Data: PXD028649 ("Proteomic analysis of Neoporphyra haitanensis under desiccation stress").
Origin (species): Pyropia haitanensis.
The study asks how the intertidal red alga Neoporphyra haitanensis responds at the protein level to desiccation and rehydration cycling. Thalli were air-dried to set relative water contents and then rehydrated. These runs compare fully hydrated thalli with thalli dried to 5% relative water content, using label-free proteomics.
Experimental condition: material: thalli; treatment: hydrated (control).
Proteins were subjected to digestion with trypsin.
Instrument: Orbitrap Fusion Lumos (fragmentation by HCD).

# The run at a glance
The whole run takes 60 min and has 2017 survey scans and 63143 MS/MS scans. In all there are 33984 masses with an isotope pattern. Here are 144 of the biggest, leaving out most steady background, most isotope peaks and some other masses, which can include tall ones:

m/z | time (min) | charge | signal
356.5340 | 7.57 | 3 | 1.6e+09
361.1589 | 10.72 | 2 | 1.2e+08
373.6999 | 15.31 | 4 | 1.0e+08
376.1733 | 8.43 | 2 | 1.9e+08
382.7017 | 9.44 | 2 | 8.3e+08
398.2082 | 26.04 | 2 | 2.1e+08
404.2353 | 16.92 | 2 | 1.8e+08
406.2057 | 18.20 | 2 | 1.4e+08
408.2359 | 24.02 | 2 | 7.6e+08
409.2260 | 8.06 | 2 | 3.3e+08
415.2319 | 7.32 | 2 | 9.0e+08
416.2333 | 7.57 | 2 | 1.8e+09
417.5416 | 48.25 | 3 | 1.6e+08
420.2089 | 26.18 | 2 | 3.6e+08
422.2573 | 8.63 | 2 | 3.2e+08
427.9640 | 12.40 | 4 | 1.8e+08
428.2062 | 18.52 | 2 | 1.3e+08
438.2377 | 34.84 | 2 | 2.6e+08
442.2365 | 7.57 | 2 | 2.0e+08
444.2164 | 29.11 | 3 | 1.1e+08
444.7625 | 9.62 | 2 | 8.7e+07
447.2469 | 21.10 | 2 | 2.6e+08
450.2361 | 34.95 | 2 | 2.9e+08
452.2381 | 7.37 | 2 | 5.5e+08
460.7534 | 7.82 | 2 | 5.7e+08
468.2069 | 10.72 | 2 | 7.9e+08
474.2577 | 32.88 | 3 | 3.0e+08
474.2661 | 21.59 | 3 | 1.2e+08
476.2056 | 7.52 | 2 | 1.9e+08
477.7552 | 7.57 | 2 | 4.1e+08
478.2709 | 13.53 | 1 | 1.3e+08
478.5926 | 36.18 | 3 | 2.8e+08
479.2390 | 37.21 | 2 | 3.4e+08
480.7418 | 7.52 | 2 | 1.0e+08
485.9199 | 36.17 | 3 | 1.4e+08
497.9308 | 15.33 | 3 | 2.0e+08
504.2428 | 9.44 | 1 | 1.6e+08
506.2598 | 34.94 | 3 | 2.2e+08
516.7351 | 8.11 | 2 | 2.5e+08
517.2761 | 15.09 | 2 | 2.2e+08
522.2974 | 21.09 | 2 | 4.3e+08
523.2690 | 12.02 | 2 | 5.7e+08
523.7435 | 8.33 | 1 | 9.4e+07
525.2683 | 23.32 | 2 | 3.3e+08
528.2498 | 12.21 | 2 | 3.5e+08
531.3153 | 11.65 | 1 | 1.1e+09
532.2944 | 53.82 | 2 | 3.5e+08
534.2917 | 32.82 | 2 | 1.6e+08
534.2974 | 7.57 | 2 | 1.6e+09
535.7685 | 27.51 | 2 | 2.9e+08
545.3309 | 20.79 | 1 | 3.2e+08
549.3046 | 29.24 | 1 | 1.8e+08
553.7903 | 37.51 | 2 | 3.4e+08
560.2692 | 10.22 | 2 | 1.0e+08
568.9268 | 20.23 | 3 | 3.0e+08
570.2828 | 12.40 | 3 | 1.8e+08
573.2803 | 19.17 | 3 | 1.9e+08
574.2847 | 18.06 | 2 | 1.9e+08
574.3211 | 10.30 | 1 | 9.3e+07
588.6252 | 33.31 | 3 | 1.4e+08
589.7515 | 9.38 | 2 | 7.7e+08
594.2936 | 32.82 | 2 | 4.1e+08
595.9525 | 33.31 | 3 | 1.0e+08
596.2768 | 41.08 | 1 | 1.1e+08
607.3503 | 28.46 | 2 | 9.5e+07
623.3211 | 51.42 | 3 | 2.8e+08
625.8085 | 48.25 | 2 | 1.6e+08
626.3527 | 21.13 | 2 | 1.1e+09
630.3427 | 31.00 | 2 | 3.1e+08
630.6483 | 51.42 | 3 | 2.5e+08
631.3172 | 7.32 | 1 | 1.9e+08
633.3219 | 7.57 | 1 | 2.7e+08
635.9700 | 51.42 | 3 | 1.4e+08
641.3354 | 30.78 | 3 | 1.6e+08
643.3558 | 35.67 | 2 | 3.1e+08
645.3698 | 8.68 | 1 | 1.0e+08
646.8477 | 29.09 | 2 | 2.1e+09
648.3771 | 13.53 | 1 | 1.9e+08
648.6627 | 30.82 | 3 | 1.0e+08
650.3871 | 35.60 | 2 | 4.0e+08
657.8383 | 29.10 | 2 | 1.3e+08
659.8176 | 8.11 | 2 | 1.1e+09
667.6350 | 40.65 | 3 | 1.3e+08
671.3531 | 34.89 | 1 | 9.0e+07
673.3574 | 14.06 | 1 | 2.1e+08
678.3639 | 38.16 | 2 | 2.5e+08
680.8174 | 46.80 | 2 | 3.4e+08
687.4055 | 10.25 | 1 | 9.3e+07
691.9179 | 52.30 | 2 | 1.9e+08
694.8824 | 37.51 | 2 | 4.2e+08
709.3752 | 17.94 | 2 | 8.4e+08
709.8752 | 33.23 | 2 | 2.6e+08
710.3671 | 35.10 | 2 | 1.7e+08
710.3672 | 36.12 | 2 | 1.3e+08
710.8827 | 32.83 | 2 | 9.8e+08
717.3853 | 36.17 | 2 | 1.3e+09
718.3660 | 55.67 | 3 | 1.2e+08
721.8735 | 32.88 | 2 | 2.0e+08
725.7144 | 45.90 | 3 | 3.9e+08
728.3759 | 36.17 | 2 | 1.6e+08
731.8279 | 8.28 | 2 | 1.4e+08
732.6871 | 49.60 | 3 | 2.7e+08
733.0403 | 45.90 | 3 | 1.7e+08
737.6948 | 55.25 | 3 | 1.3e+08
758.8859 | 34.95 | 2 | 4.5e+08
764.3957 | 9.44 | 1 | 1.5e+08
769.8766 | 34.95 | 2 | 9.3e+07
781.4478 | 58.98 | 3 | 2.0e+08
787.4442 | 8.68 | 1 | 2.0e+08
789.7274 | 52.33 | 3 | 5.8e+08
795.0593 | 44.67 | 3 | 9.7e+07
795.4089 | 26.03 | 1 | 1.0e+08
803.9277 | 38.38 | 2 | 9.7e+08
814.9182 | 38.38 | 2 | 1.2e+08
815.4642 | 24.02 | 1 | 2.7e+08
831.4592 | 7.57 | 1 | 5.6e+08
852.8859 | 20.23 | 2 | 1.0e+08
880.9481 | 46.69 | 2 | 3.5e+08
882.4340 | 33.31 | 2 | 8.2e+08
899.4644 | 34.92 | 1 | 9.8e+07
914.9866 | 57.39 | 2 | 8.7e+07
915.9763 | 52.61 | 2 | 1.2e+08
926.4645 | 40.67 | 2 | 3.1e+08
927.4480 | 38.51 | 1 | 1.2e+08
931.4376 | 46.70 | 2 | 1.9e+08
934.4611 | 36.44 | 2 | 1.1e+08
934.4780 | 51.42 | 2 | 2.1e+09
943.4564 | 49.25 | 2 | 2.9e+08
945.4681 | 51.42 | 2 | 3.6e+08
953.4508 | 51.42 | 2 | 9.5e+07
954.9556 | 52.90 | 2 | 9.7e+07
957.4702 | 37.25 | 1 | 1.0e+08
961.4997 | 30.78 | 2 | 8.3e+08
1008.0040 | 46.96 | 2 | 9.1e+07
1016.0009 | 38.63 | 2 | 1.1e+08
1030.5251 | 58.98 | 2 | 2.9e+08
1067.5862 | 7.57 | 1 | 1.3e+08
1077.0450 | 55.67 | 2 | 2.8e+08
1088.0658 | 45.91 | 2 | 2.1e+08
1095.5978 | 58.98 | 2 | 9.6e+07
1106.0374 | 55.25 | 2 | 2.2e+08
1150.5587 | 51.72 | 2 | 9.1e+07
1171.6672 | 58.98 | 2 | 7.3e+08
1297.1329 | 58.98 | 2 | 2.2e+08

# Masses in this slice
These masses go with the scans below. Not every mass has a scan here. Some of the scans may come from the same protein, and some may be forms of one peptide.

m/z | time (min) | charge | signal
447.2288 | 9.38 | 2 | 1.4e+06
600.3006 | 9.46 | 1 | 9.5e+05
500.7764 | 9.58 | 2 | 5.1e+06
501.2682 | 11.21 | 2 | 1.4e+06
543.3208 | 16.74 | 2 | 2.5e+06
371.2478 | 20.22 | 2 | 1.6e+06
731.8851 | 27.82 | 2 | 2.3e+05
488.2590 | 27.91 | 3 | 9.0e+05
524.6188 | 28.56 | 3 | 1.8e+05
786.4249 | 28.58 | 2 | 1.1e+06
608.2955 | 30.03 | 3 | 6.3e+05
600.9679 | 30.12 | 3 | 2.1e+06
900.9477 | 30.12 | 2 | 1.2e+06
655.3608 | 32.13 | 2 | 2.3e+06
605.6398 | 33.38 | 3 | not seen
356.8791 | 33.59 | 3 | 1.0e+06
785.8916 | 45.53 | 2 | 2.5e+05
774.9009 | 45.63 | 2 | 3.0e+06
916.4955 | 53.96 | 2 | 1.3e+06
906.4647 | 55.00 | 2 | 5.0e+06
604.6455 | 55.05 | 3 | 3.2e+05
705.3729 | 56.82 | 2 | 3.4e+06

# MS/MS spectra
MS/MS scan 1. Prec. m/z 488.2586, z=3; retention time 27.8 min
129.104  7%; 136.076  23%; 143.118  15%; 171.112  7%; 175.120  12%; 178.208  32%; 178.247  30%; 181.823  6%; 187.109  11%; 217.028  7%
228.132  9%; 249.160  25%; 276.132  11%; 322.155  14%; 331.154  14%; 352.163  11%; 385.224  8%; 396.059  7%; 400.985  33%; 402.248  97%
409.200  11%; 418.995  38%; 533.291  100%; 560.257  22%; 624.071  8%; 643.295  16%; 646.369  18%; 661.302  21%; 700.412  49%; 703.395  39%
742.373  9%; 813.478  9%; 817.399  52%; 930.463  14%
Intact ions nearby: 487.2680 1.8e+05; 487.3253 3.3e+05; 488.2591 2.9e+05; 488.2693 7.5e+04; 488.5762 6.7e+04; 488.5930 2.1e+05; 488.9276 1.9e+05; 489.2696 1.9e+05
Peak annotations:
mz,ion
143.118,int GI-CO
171.112,int GI
175.120,y1
187.109,a2
322.155,b6-H2O++
331.154,b6++
352.163,b3
385.224,y4-NH3
402.248,y4
409.200,b8++
533.291,y5
560.257,b5
643.295,b6-H2O
646.369,y6
661.302,b6
703.395,y7
742.373,b7-H2O
817.399,b8
930.463,b9
Suggested sequence: DVHHATVGIMGLGR (0.99)

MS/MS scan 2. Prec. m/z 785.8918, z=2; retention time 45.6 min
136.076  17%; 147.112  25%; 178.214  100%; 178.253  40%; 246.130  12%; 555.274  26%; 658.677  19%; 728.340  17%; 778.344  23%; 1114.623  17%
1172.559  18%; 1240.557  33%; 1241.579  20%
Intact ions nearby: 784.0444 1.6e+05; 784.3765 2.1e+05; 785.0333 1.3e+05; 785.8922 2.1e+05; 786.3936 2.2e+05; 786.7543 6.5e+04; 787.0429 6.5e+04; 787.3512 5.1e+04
Peak annotations:
mz,ion
136.076,Imm-Y
147.112,y1
778.344,b7
1172.559,y10
1240.557,b11
Suggested sequence: GEIVNQDALYDALK with a sodium ion in place of a proton (+21.982 Da) (unlocalised) (0.40)

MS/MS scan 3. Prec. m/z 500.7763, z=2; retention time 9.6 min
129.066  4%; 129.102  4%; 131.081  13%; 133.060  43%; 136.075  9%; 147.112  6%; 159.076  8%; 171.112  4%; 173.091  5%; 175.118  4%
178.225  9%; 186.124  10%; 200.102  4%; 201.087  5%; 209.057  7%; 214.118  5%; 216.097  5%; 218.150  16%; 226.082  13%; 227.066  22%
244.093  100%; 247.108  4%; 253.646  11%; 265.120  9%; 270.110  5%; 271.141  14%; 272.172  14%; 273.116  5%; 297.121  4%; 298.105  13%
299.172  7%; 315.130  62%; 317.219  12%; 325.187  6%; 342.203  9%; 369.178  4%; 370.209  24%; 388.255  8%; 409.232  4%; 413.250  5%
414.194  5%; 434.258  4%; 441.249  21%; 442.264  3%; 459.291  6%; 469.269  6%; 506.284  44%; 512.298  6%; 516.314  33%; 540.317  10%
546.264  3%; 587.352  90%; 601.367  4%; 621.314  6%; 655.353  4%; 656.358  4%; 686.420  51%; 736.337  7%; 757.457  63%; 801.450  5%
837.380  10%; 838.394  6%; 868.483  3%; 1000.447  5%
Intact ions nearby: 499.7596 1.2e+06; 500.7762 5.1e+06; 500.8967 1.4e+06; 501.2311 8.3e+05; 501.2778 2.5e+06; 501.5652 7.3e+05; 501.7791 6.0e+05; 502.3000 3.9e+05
Peak annotations:
mz,ion
129.066,int AG
129.102,y1-H2O
147.112,y1
171.112,int AV
200.102,int QA
216.097,a2
218.150,y2
226.082,b2-H2O
227.066,b2-NH3
244.093,b2
297.121,b3-H2O
298.105,b3-NH3
299.172,int QAV
315.130,b3
370.209,int QAVA
388.255,y4
414.194,b4
442.264,y5-NH3
459.291,y5
516.314,y6
587.352,y7
686.420,y8
757.457,y9
868.483,y10-NH3
Suggested sequence: DQAVAGAVAAK (0.98)

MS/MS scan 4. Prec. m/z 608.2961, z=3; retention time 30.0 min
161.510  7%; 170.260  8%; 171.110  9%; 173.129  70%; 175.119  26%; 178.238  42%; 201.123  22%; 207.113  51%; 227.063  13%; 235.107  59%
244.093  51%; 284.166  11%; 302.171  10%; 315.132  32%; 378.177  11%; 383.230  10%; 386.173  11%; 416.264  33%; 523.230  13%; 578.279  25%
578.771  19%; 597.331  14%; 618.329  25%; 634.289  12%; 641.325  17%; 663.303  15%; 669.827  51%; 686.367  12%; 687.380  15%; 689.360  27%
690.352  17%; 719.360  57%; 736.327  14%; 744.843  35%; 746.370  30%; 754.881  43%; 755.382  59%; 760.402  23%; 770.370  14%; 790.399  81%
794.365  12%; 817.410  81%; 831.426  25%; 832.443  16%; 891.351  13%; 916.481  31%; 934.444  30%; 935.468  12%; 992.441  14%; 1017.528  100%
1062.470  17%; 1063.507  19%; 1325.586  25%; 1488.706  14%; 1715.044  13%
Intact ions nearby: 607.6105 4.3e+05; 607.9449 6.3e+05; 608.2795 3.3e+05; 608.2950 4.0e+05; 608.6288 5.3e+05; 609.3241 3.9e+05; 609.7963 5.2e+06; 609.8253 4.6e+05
Peak annotations: none made
Suggested sequence: unassigned

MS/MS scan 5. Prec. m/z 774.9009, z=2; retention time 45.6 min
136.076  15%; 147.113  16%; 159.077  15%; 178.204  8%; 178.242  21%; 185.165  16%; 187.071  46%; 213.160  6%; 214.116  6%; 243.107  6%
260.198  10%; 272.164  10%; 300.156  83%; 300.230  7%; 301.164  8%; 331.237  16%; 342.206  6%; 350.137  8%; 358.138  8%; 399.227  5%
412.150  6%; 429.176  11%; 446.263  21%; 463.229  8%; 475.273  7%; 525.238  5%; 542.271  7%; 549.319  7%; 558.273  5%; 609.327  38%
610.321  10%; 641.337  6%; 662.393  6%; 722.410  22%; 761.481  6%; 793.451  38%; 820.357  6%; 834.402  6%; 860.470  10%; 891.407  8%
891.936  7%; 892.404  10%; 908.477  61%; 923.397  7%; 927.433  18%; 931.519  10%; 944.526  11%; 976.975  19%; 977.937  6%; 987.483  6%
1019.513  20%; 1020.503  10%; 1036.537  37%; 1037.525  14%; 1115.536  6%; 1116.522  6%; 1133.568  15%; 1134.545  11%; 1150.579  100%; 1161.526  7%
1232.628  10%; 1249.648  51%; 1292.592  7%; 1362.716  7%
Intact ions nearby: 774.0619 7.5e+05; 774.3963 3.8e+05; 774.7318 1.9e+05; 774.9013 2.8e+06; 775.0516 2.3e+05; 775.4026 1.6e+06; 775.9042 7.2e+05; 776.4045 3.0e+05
Peak annotations:
mz,ion
136.076,Imm-Y
147.113,y1
159.077,a2
185.165,int IV-CO
187.071,b2
213.160,int IV
260.198,y2
272.164,a3
300.156,b3
331.237,y3
342.206,int EIV
350.137,int YDA
358.138,int NQD
399.227,b4
429.176,int NQDA
446.263,y4
609.327,y5
722.410,y6
793.451,y7
908.477,y8
1019.513,y9-NH3
1036.537,y9
1150.579,y10
1232.628,y11-NH3
1249.648,y11
Suggested sequence: GEIVNQDALYDALK (0.99)

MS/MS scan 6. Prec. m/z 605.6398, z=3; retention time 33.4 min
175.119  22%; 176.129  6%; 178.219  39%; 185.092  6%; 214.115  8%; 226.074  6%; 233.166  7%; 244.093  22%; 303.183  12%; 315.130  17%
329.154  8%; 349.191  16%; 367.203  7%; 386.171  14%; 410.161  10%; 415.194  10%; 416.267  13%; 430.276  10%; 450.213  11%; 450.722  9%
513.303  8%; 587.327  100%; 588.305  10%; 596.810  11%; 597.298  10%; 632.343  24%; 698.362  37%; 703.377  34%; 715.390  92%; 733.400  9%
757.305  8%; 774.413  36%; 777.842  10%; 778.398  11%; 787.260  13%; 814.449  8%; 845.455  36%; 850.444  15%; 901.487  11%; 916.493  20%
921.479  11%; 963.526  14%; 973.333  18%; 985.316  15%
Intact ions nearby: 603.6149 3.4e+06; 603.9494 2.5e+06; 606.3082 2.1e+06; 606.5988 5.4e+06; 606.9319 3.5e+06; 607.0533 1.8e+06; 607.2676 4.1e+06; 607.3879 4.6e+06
Peak annotations: none made
Suggested sequence: no peptide assigned

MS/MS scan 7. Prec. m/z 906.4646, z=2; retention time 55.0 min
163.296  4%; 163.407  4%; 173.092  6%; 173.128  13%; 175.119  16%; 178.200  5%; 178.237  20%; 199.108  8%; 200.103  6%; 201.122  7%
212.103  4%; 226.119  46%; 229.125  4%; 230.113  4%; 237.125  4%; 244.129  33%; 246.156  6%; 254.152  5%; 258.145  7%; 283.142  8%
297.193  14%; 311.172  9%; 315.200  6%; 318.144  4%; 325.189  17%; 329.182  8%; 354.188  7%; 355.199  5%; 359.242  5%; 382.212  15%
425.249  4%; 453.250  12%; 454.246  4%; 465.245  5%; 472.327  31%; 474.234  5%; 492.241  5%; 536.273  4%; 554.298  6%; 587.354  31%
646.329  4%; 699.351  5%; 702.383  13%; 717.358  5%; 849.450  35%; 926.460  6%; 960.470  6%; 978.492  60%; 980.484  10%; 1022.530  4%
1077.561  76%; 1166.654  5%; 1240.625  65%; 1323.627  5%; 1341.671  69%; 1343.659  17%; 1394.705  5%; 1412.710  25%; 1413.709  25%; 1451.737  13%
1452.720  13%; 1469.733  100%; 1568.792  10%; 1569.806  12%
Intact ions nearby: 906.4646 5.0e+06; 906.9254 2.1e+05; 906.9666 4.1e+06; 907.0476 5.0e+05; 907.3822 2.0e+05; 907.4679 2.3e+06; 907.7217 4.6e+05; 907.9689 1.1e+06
Peak annotations:
mz,ion
173.092,int AT
175.119,y1
212.103,int GAT-H2O
226.119,b3-H2O
230.113,int GAT
244.129,b3
246.156,y2
258.145,int TVG
325.189,b4-H2O
329.182,int ATVG
359.242,y3
382.212,b5-H2O
453.250,b6-H2O
472.327,y4
554.298,b7-H2O
587.354,y5
702.383,y6
717.358,b8-H2O
849.450,y7
960.470,y8-H2O
978.492,y8
1077.561,y9
1240.625,y10
1341.671,y11
1394.705,y12-H2O
1412.710,y12
1413.709,y12 isotope
1451.737,y13-H2O
1452.720,y13-NH3
1469.733,y13
1568.792,y14
1569.806,y14 isotope
Suggested sequence: AATVGATYVEFDDLLAR (0.99)

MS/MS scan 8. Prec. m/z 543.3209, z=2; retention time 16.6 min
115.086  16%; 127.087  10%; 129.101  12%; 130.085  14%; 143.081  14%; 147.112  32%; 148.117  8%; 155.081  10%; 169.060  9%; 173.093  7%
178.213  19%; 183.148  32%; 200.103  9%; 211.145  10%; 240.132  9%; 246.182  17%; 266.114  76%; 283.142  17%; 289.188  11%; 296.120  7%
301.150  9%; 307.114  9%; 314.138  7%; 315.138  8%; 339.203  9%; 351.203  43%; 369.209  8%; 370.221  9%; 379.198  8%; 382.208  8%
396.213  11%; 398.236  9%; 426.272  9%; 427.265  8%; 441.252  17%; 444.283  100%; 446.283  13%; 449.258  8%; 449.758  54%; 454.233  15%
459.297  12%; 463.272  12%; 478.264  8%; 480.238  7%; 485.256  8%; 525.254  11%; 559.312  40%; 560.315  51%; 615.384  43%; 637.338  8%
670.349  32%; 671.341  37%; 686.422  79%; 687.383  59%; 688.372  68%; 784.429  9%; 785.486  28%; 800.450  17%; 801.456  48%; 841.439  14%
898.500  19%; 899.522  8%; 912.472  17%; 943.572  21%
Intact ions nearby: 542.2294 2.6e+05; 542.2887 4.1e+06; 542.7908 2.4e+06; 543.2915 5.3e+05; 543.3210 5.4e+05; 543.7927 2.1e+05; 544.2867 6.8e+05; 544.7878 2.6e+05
Peak annotations:
mz,ion
115.086,a2
129.101,y1-H2O
130.085,y1-NH3
143.081,b2
147.112,y1
148.117,y1 isotope
200.103,b3
283.142,b4-H2O
289.188,y3
301.150,b4
382.208,b5-H2O
459.297,y5
463.272,y11-H2O++
615.384,y7
686.422,y8
785.486,y9
943.572,y11
Suggested sequence: AAGTVAGVAVAAK (0.99)

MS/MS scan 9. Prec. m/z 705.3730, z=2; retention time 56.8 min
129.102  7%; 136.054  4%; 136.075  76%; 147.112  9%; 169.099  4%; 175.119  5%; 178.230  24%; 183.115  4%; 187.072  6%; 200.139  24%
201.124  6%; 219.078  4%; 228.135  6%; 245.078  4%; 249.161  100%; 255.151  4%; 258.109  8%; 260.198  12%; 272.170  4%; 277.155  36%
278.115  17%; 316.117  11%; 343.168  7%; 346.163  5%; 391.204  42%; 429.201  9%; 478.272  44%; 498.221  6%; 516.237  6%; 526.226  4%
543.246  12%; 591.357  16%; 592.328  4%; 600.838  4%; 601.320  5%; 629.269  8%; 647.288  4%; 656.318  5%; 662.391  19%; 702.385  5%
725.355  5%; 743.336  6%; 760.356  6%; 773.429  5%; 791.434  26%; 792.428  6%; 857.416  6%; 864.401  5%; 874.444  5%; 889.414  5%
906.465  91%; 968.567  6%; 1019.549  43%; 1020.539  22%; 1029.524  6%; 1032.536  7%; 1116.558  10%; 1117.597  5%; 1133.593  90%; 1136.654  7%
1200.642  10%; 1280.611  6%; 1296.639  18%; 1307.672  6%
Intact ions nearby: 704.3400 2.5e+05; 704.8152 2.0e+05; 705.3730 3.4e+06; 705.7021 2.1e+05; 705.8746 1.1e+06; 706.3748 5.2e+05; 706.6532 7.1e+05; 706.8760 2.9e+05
Peak annotations:
mz,ion
129.102,y1-H2O
136.075,Imm-Y
147.112,y1
183.115,int IS-H2O
200.139,int NI-CO
201.124,int IS
228.135,int NI
245.078,int DE
249.161,a2
260.198,y2
277.155,b2
278.115,int YN
316.117,int DEA
391.204,b3
429.201,int IDEA
478.272,y4
591.357,y5
662.391,y6
773.429,y7-H2O
791.434,y7
906.465,y8
1019.549,y9
1116.558,y10-NH3
1133.593,y10
Suggested sequence: LYNIDEAISMLK (0.99)

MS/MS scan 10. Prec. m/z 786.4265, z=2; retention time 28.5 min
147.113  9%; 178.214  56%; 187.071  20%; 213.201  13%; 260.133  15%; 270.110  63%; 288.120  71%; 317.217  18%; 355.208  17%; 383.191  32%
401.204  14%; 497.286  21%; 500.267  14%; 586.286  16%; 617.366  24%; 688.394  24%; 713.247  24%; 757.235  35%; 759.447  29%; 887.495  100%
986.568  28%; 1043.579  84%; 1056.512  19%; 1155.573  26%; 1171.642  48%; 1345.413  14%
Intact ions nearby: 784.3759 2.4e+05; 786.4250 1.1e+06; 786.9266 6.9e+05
Peak annotations:
mz,ion
147.113,y1
187.071,b2
270.110,b3-H2O
288.120,b3
317.217,y3
383.191,b4-H2O
401.204,b4
586.286,b6
617.366,y7
688.394,y8
759.447,y9
887.495,y11
986.568,y12
1043.579,y13
1171.642,y14
Suggested sequence: DATIQGVGAAAGTAAAVK (0.99)

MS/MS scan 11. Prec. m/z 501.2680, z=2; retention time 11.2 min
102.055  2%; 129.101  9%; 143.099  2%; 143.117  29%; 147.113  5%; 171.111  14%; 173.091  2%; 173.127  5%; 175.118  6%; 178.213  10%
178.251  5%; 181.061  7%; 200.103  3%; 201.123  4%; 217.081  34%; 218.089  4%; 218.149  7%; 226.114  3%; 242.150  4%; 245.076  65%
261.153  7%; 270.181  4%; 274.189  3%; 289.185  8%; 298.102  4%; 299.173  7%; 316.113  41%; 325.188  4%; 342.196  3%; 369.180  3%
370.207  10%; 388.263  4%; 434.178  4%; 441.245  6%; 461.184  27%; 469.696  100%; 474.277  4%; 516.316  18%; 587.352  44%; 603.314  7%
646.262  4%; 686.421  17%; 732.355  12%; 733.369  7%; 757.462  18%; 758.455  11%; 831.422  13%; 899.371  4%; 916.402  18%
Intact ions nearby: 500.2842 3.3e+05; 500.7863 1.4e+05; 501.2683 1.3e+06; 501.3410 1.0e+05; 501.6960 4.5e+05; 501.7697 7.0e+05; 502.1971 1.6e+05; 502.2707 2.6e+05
Peak annotations:
mz,ion
102.055,Imm-E
129.101,y1-H2O
143.117,int AV-CO
147.113,y1
171.111,int AV
200.103,int AGA
201.123,y2-NH3
217.081,a2
218.149,y2
242.150,int AVA
245.076,b2
289.185,y3
298.102,b3-H2O
299.173,int AVAG
316.113,b3
388.263,y4
516.316,y6
587.352,y7
686.421,y8
757.462,y9
Suggested sequence: DEAVAGAVAAK (0.99)

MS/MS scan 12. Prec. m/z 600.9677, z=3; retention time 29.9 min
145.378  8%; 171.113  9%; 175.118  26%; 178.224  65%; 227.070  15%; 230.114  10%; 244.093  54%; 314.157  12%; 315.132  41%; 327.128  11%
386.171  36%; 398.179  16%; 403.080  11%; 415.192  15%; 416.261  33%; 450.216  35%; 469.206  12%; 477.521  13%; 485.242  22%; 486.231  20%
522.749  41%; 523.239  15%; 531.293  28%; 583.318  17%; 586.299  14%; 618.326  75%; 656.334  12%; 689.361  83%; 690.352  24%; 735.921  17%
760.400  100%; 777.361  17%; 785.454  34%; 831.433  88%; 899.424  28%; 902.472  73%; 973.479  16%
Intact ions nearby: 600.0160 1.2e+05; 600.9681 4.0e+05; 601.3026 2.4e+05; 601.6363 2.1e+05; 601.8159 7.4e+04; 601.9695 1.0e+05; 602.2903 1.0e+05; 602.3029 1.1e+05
Peak annotations:
mz,ion
171.113,int AV
175.118,y1
227.070,b2-NH3
230.114,int AAS
244.093,b2
315.132,b3
386.171,b4
416.261,y4
485.242,b5
531.293,y5
618.326,y6
689.361,y7
760.400,y8
831.433,y9
899.424,b10
902.472,y10
Suggested sequence: DQAAVAASNAAAAASDAAVR (0.99)

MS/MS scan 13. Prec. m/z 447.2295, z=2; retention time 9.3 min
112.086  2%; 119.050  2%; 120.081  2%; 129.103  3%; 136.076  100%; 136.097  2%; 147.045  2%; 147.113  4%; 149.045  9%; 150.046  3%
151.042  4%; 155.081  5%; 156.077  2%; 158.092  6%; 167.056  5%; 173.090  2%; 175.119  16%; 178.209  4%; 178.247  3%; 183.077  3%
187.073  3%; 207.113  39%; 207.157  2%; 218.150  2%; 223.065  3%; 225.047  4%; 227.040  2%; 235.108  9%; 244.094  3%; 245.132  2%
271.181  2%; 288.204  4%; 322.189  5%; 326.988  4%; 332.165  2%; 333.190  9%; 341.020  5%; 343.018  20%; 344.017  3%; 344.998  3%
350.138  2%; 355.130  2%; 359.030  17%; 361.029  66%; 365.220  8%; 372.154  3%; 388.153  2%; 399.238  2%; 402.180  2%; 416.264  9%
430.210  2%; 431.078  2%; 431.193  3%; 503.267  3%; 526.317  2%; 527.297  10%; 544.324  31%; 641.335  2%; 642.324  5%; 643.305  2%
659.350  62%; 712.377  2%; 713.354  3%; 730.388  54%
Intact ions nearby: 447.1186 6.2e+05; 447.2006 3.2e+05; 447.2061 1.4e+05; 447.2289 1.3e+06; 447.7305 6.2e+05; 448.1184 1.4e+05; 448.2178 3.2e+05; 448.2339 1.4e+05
Peak annotations:
mz,ion
112.086,Imm-R-NH3
136.076,Imm-Y
158.092,y1-NH3
175.119,y1
187.073,int AD
207.113,a2
235.108,b2
244.094,int DQ
271.181,y2-NH3
288.204,y2
350.138,b3
372.154,int DQQ
399.238,y3-NH3
416.264,y3
527.297,y4-NH3
544.324,y4
641.335,y5-H2O
642.324,y5-NH3
659.350,y5
712.377,y6-H2O
713.354,y6-NH3
730.388,y6
Suggested sequence: YADQQLR (0.99)

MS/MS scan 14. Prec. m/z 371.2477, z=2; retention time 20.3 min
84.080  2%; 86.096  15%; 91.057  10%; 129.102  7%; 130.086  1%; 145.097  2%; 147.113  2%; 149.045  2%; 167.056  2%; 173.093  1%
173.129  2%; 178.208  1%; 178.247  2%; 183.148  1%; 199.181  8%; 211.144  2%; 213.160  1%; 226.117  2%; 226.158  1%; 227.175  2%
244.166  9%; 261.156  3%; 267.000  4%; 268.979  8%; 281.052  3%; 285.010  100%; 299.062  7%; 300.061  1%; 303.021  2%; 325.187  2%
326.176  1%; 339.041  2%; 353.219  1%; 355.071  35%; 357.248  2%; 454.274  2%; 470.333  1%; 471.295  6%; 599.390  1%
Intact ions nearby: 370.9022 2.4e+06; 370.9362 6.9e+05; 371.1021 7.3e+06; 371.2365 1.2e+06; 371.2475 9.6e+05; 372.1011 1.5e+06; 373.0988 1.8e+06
Peak annotations:
mz,ion
84.080,Imm-K-NH3
86.096,Imm-L/I
129.102,y1-H2O
130.086,y1-NH3
145.097,a2
147.113,y1
173.093,b2
244.166,y2
357.248,y3
470.333,y4
Suggested sequence: ATVILPK (0.85)

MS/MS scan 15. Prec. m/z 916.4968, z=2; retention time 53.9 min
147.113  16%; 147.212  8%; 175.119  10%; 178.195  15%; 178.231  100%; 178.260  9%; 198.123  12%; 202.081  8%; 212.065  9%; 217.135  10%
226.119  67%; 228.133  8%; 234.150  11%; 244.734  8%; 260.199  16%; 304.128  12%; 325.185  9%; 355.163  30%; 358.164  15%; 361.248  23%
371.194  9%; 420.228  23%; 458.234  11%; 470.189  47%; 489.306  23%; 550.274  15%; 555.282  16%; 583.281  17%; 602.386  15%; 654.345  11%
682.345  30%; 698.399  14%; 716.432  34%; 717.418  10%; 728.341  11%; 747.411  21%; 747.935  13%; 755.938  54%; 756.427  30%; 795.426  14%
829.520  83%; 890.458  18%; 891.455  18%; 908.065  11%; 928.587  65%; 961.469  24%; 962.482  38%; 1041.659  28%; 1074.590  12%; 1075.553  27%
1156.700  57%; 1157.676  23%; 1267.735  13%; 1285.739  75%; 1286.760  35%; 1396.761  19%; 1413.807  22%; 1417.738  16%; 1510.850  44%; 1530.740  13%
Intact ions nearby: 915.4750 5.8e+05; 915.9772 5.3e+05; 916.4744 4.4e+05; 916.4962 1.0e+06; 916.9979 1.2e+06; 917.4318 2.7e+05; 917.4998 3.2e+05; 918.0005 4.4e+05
Peak annotations:
mz,ion
147.113,y1
198.123,int PQ-CO
226.119,int PQ
260.199,y2
304.128,b3-H2O
355.163,int PQE
358.164,int EDL
361.248,y3
470.189,int PQED
489.306,y4
602.386,y5
682.345,int PQEDLV
698.399,y12-H2O++
716.432,y6
747.411,y13-NH3++
755.938,y13++
829.520,y7
928.587,y8
1041.659,y9
1156.700,y10
1267.735,y11-H2O
1285.739,y11
1396.761,y12-NH3
1413.807,y12
1510.850,y13
Suggested sequence: SSFPQEDLVLNLQTIK (0.99)

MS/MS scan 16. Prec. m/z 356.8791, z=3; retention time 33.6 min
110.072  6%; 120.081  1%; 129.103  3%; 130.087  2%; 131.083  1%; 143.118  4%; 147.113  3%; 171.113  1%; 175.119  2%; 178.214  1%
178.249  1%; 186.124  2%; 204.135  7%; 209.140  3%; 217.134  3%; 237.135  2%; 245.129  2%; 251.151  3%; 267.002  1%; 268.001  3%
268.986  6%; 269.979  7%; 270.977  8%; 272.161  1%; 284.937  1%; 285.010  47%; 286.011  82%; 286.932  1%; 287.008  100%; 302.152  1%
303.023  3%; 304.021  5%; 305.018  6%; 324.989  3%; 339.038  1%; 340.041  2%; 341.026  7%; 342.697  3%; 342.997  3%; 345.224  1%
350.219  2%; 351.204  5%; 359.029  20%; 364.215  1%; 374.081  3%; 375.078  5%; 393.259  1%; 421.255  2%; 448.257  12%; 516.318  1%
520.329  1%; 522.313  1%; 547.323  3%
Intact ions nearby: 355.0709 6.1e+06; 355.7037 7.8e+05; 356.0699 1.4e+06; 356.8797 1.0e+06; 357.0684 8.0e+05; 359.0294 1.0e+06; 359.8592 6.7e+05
Peak annotations:
mz,ion
110.072,Imm-H
120.081,Imm-F
129.103,y1-H2O
130.087,y1-NH3
131.083,a2
147.113,y1
186.124,y2-H2O
204.135,y2
272.161,b3
342.697,y6++
351.204,y3
448.257,y4
547.323,y5
Suggested sequence: TGIIHVPFGK (0.90)

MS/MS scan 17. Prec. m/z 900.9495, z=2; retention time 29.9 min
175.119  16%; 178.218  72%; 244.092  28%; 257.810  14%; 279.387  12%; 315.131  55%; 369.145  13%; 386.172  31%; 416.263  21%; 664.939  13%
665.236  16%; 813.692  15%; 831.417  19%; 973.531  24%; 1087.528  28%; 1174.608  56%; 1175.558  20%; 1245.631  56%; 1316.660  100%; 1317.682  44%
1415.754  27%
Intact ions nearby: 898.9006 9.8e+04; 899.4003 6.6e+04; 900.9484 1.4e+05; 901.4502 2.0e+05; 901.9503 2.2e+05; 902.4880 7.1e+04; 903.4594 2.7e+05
Same neutral mass as scan 12, at another charge and at about the same time. The peaks in common include scan 12's b2, b3, b4, y1, y4 and y9.
Peak annotations:
mz,ion
175.119,y1
244.092,b2
315.131,b3
369.145,b4-NH3
386.172,b4
416.263,y4
831.417,y9
1087.528,y12
1245.631,y14
1316.660,y15
Suggested sequence: DQAAVAASNAAAAASDAAVR (0.90)

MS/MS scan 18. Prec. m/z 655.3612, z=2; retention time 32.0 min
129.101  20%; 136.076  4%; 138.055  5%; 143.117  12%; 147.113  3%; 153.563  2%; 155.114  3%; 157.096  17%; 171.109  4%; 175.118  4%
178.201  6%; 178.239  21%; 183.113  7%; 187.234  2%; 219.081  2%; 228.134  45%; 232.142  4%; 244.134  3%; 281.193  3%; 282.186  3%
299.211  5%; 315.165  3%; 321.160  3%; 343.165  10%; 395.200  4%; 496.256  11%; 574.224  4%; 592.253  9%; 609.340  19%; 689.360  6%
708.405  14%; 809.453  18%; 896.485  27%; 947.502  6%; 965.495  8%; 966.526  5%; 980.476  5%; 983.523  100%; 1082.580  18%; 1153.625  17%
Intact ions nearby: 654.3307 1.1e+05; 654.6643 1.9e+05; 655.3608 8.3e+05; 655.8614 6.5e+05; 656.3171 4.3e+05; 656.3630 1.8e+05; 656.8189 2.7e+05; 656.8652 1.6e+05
Peak annotations:
mz,ion
129.101,a2
136.076,Imm-Y
157.096,b2
175.118,y1
228.134,b3
232.142,y2
395.200,y3
496.256,y4
609.340,y5
708.405,y6
809.453,y7
896.485,y8
965.495,y9-H2O
983.523,y9
1082.580,y10
1153.625,y11
Suggested sequence: GVAVSSTVLTYGR (0.99)

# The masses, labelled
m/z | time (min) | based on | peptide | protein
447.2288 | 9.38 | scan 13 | YADQQLR | rpl1
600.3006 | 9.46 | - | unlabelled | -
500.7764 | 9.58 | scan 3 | DQAVAGAVAAK | Uncharacterized protein (A0ACC3BUN5)
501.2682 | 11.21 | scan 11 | DEAVAGAVAAK | Uncharacterized protein (A0ACC3BUN5)
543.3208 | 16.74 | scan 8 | AAGTVAGVAVAAK | Uncharacterized protein (A0ACC3BUN5)
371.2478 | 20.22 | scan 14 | ATVILPK | rpl1
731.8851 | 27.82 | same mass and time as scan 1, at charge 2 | DVHHATVGIMGLGR | Uncharacterized protein (A0ACC3BQU1)
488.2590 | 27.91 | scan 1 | DVHHATVGIMGLGR | Uncharacterized protein (A0ACC3BQU1)
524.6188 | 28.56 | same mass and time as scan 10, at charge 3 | DATIQGVGAAAGTAAAVK | Uncharacterized protein (A0ACC3BUN5)
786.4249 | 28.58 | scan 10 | DATIQGVGAAAGTAAAVK | Uncharacterized protein (A0ACC3BUN5)
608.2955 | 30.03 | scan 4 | unlabelled | -
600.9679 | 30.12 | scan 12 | DQAAVAASNAAAAASDAAVR | Uncharacterized protein (A0ACC3BUN5)
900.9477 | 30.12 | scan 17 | DQAAVAASNAAAAASDAAVR | Uncharacterized protein (A0ACC3BUN5)
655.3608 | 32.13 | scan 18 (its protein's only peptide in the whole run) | GVAVSSTVLTYGR | Uncharacterized protein (A0ACC3BXZ9) (rests on one peptide)
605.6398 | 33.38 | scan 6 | unlabelled | -
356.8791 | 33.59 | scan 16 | TGIIHVPFGK | rpl1
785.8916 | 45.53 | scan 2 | GEIVNQDALYDALK plus a sodium ion in place of a proton (+21.982 Da), site not determined (only a guess) | Uncharacterized protein (A0ACC3BQU1), if the peptide is right
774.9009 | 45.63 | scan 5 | GEIVNQDALYDALK | Uncharacterized protein (A0ACC3BQU1)
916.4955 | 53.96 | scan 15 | SSFPQEDLVLNLQTIK | rpl1
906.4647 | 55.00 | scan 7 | AATVGATYVEFDDLLAR | Uncharacterized protein (A0ACC3BQU1)
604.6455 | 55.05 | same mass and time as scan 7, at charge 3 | AATVGATYVEFDDLLAR | Uncharacterized protein (A0ACC3BQU1)
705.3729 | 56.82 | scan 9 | LYNIDEAISMLK | rpl1

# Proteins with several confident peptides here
- Scans 1, 5 and 7: 3 peptides of Uncharacterized protein (I4F81_002570, A0ACC3BQU1, Pyropia yezoensis). These scans cover residues 158-171, 199-215 and 253-266 of its 338 residues. Scan 2 may belong here too.
- Scans 3, 8, 10, 11, 12 and 17: 5 peptides of Uncharacterized protein (I4F81_004211, A0ACC3BUN5, Pyropia yezoensis). These scans cover residues 181-193, 438-457, 478-488 and 500-528 of its 698 residues.
- Scans 9, 13, 14, 15 and 16: 5 peptides of Large ribosomal subunit protein uL1c (rpl1, M9PRT8, Pyropia haitanensis). These scans cover residues 19-30, 53-66 and 167-192 of its 229 residues.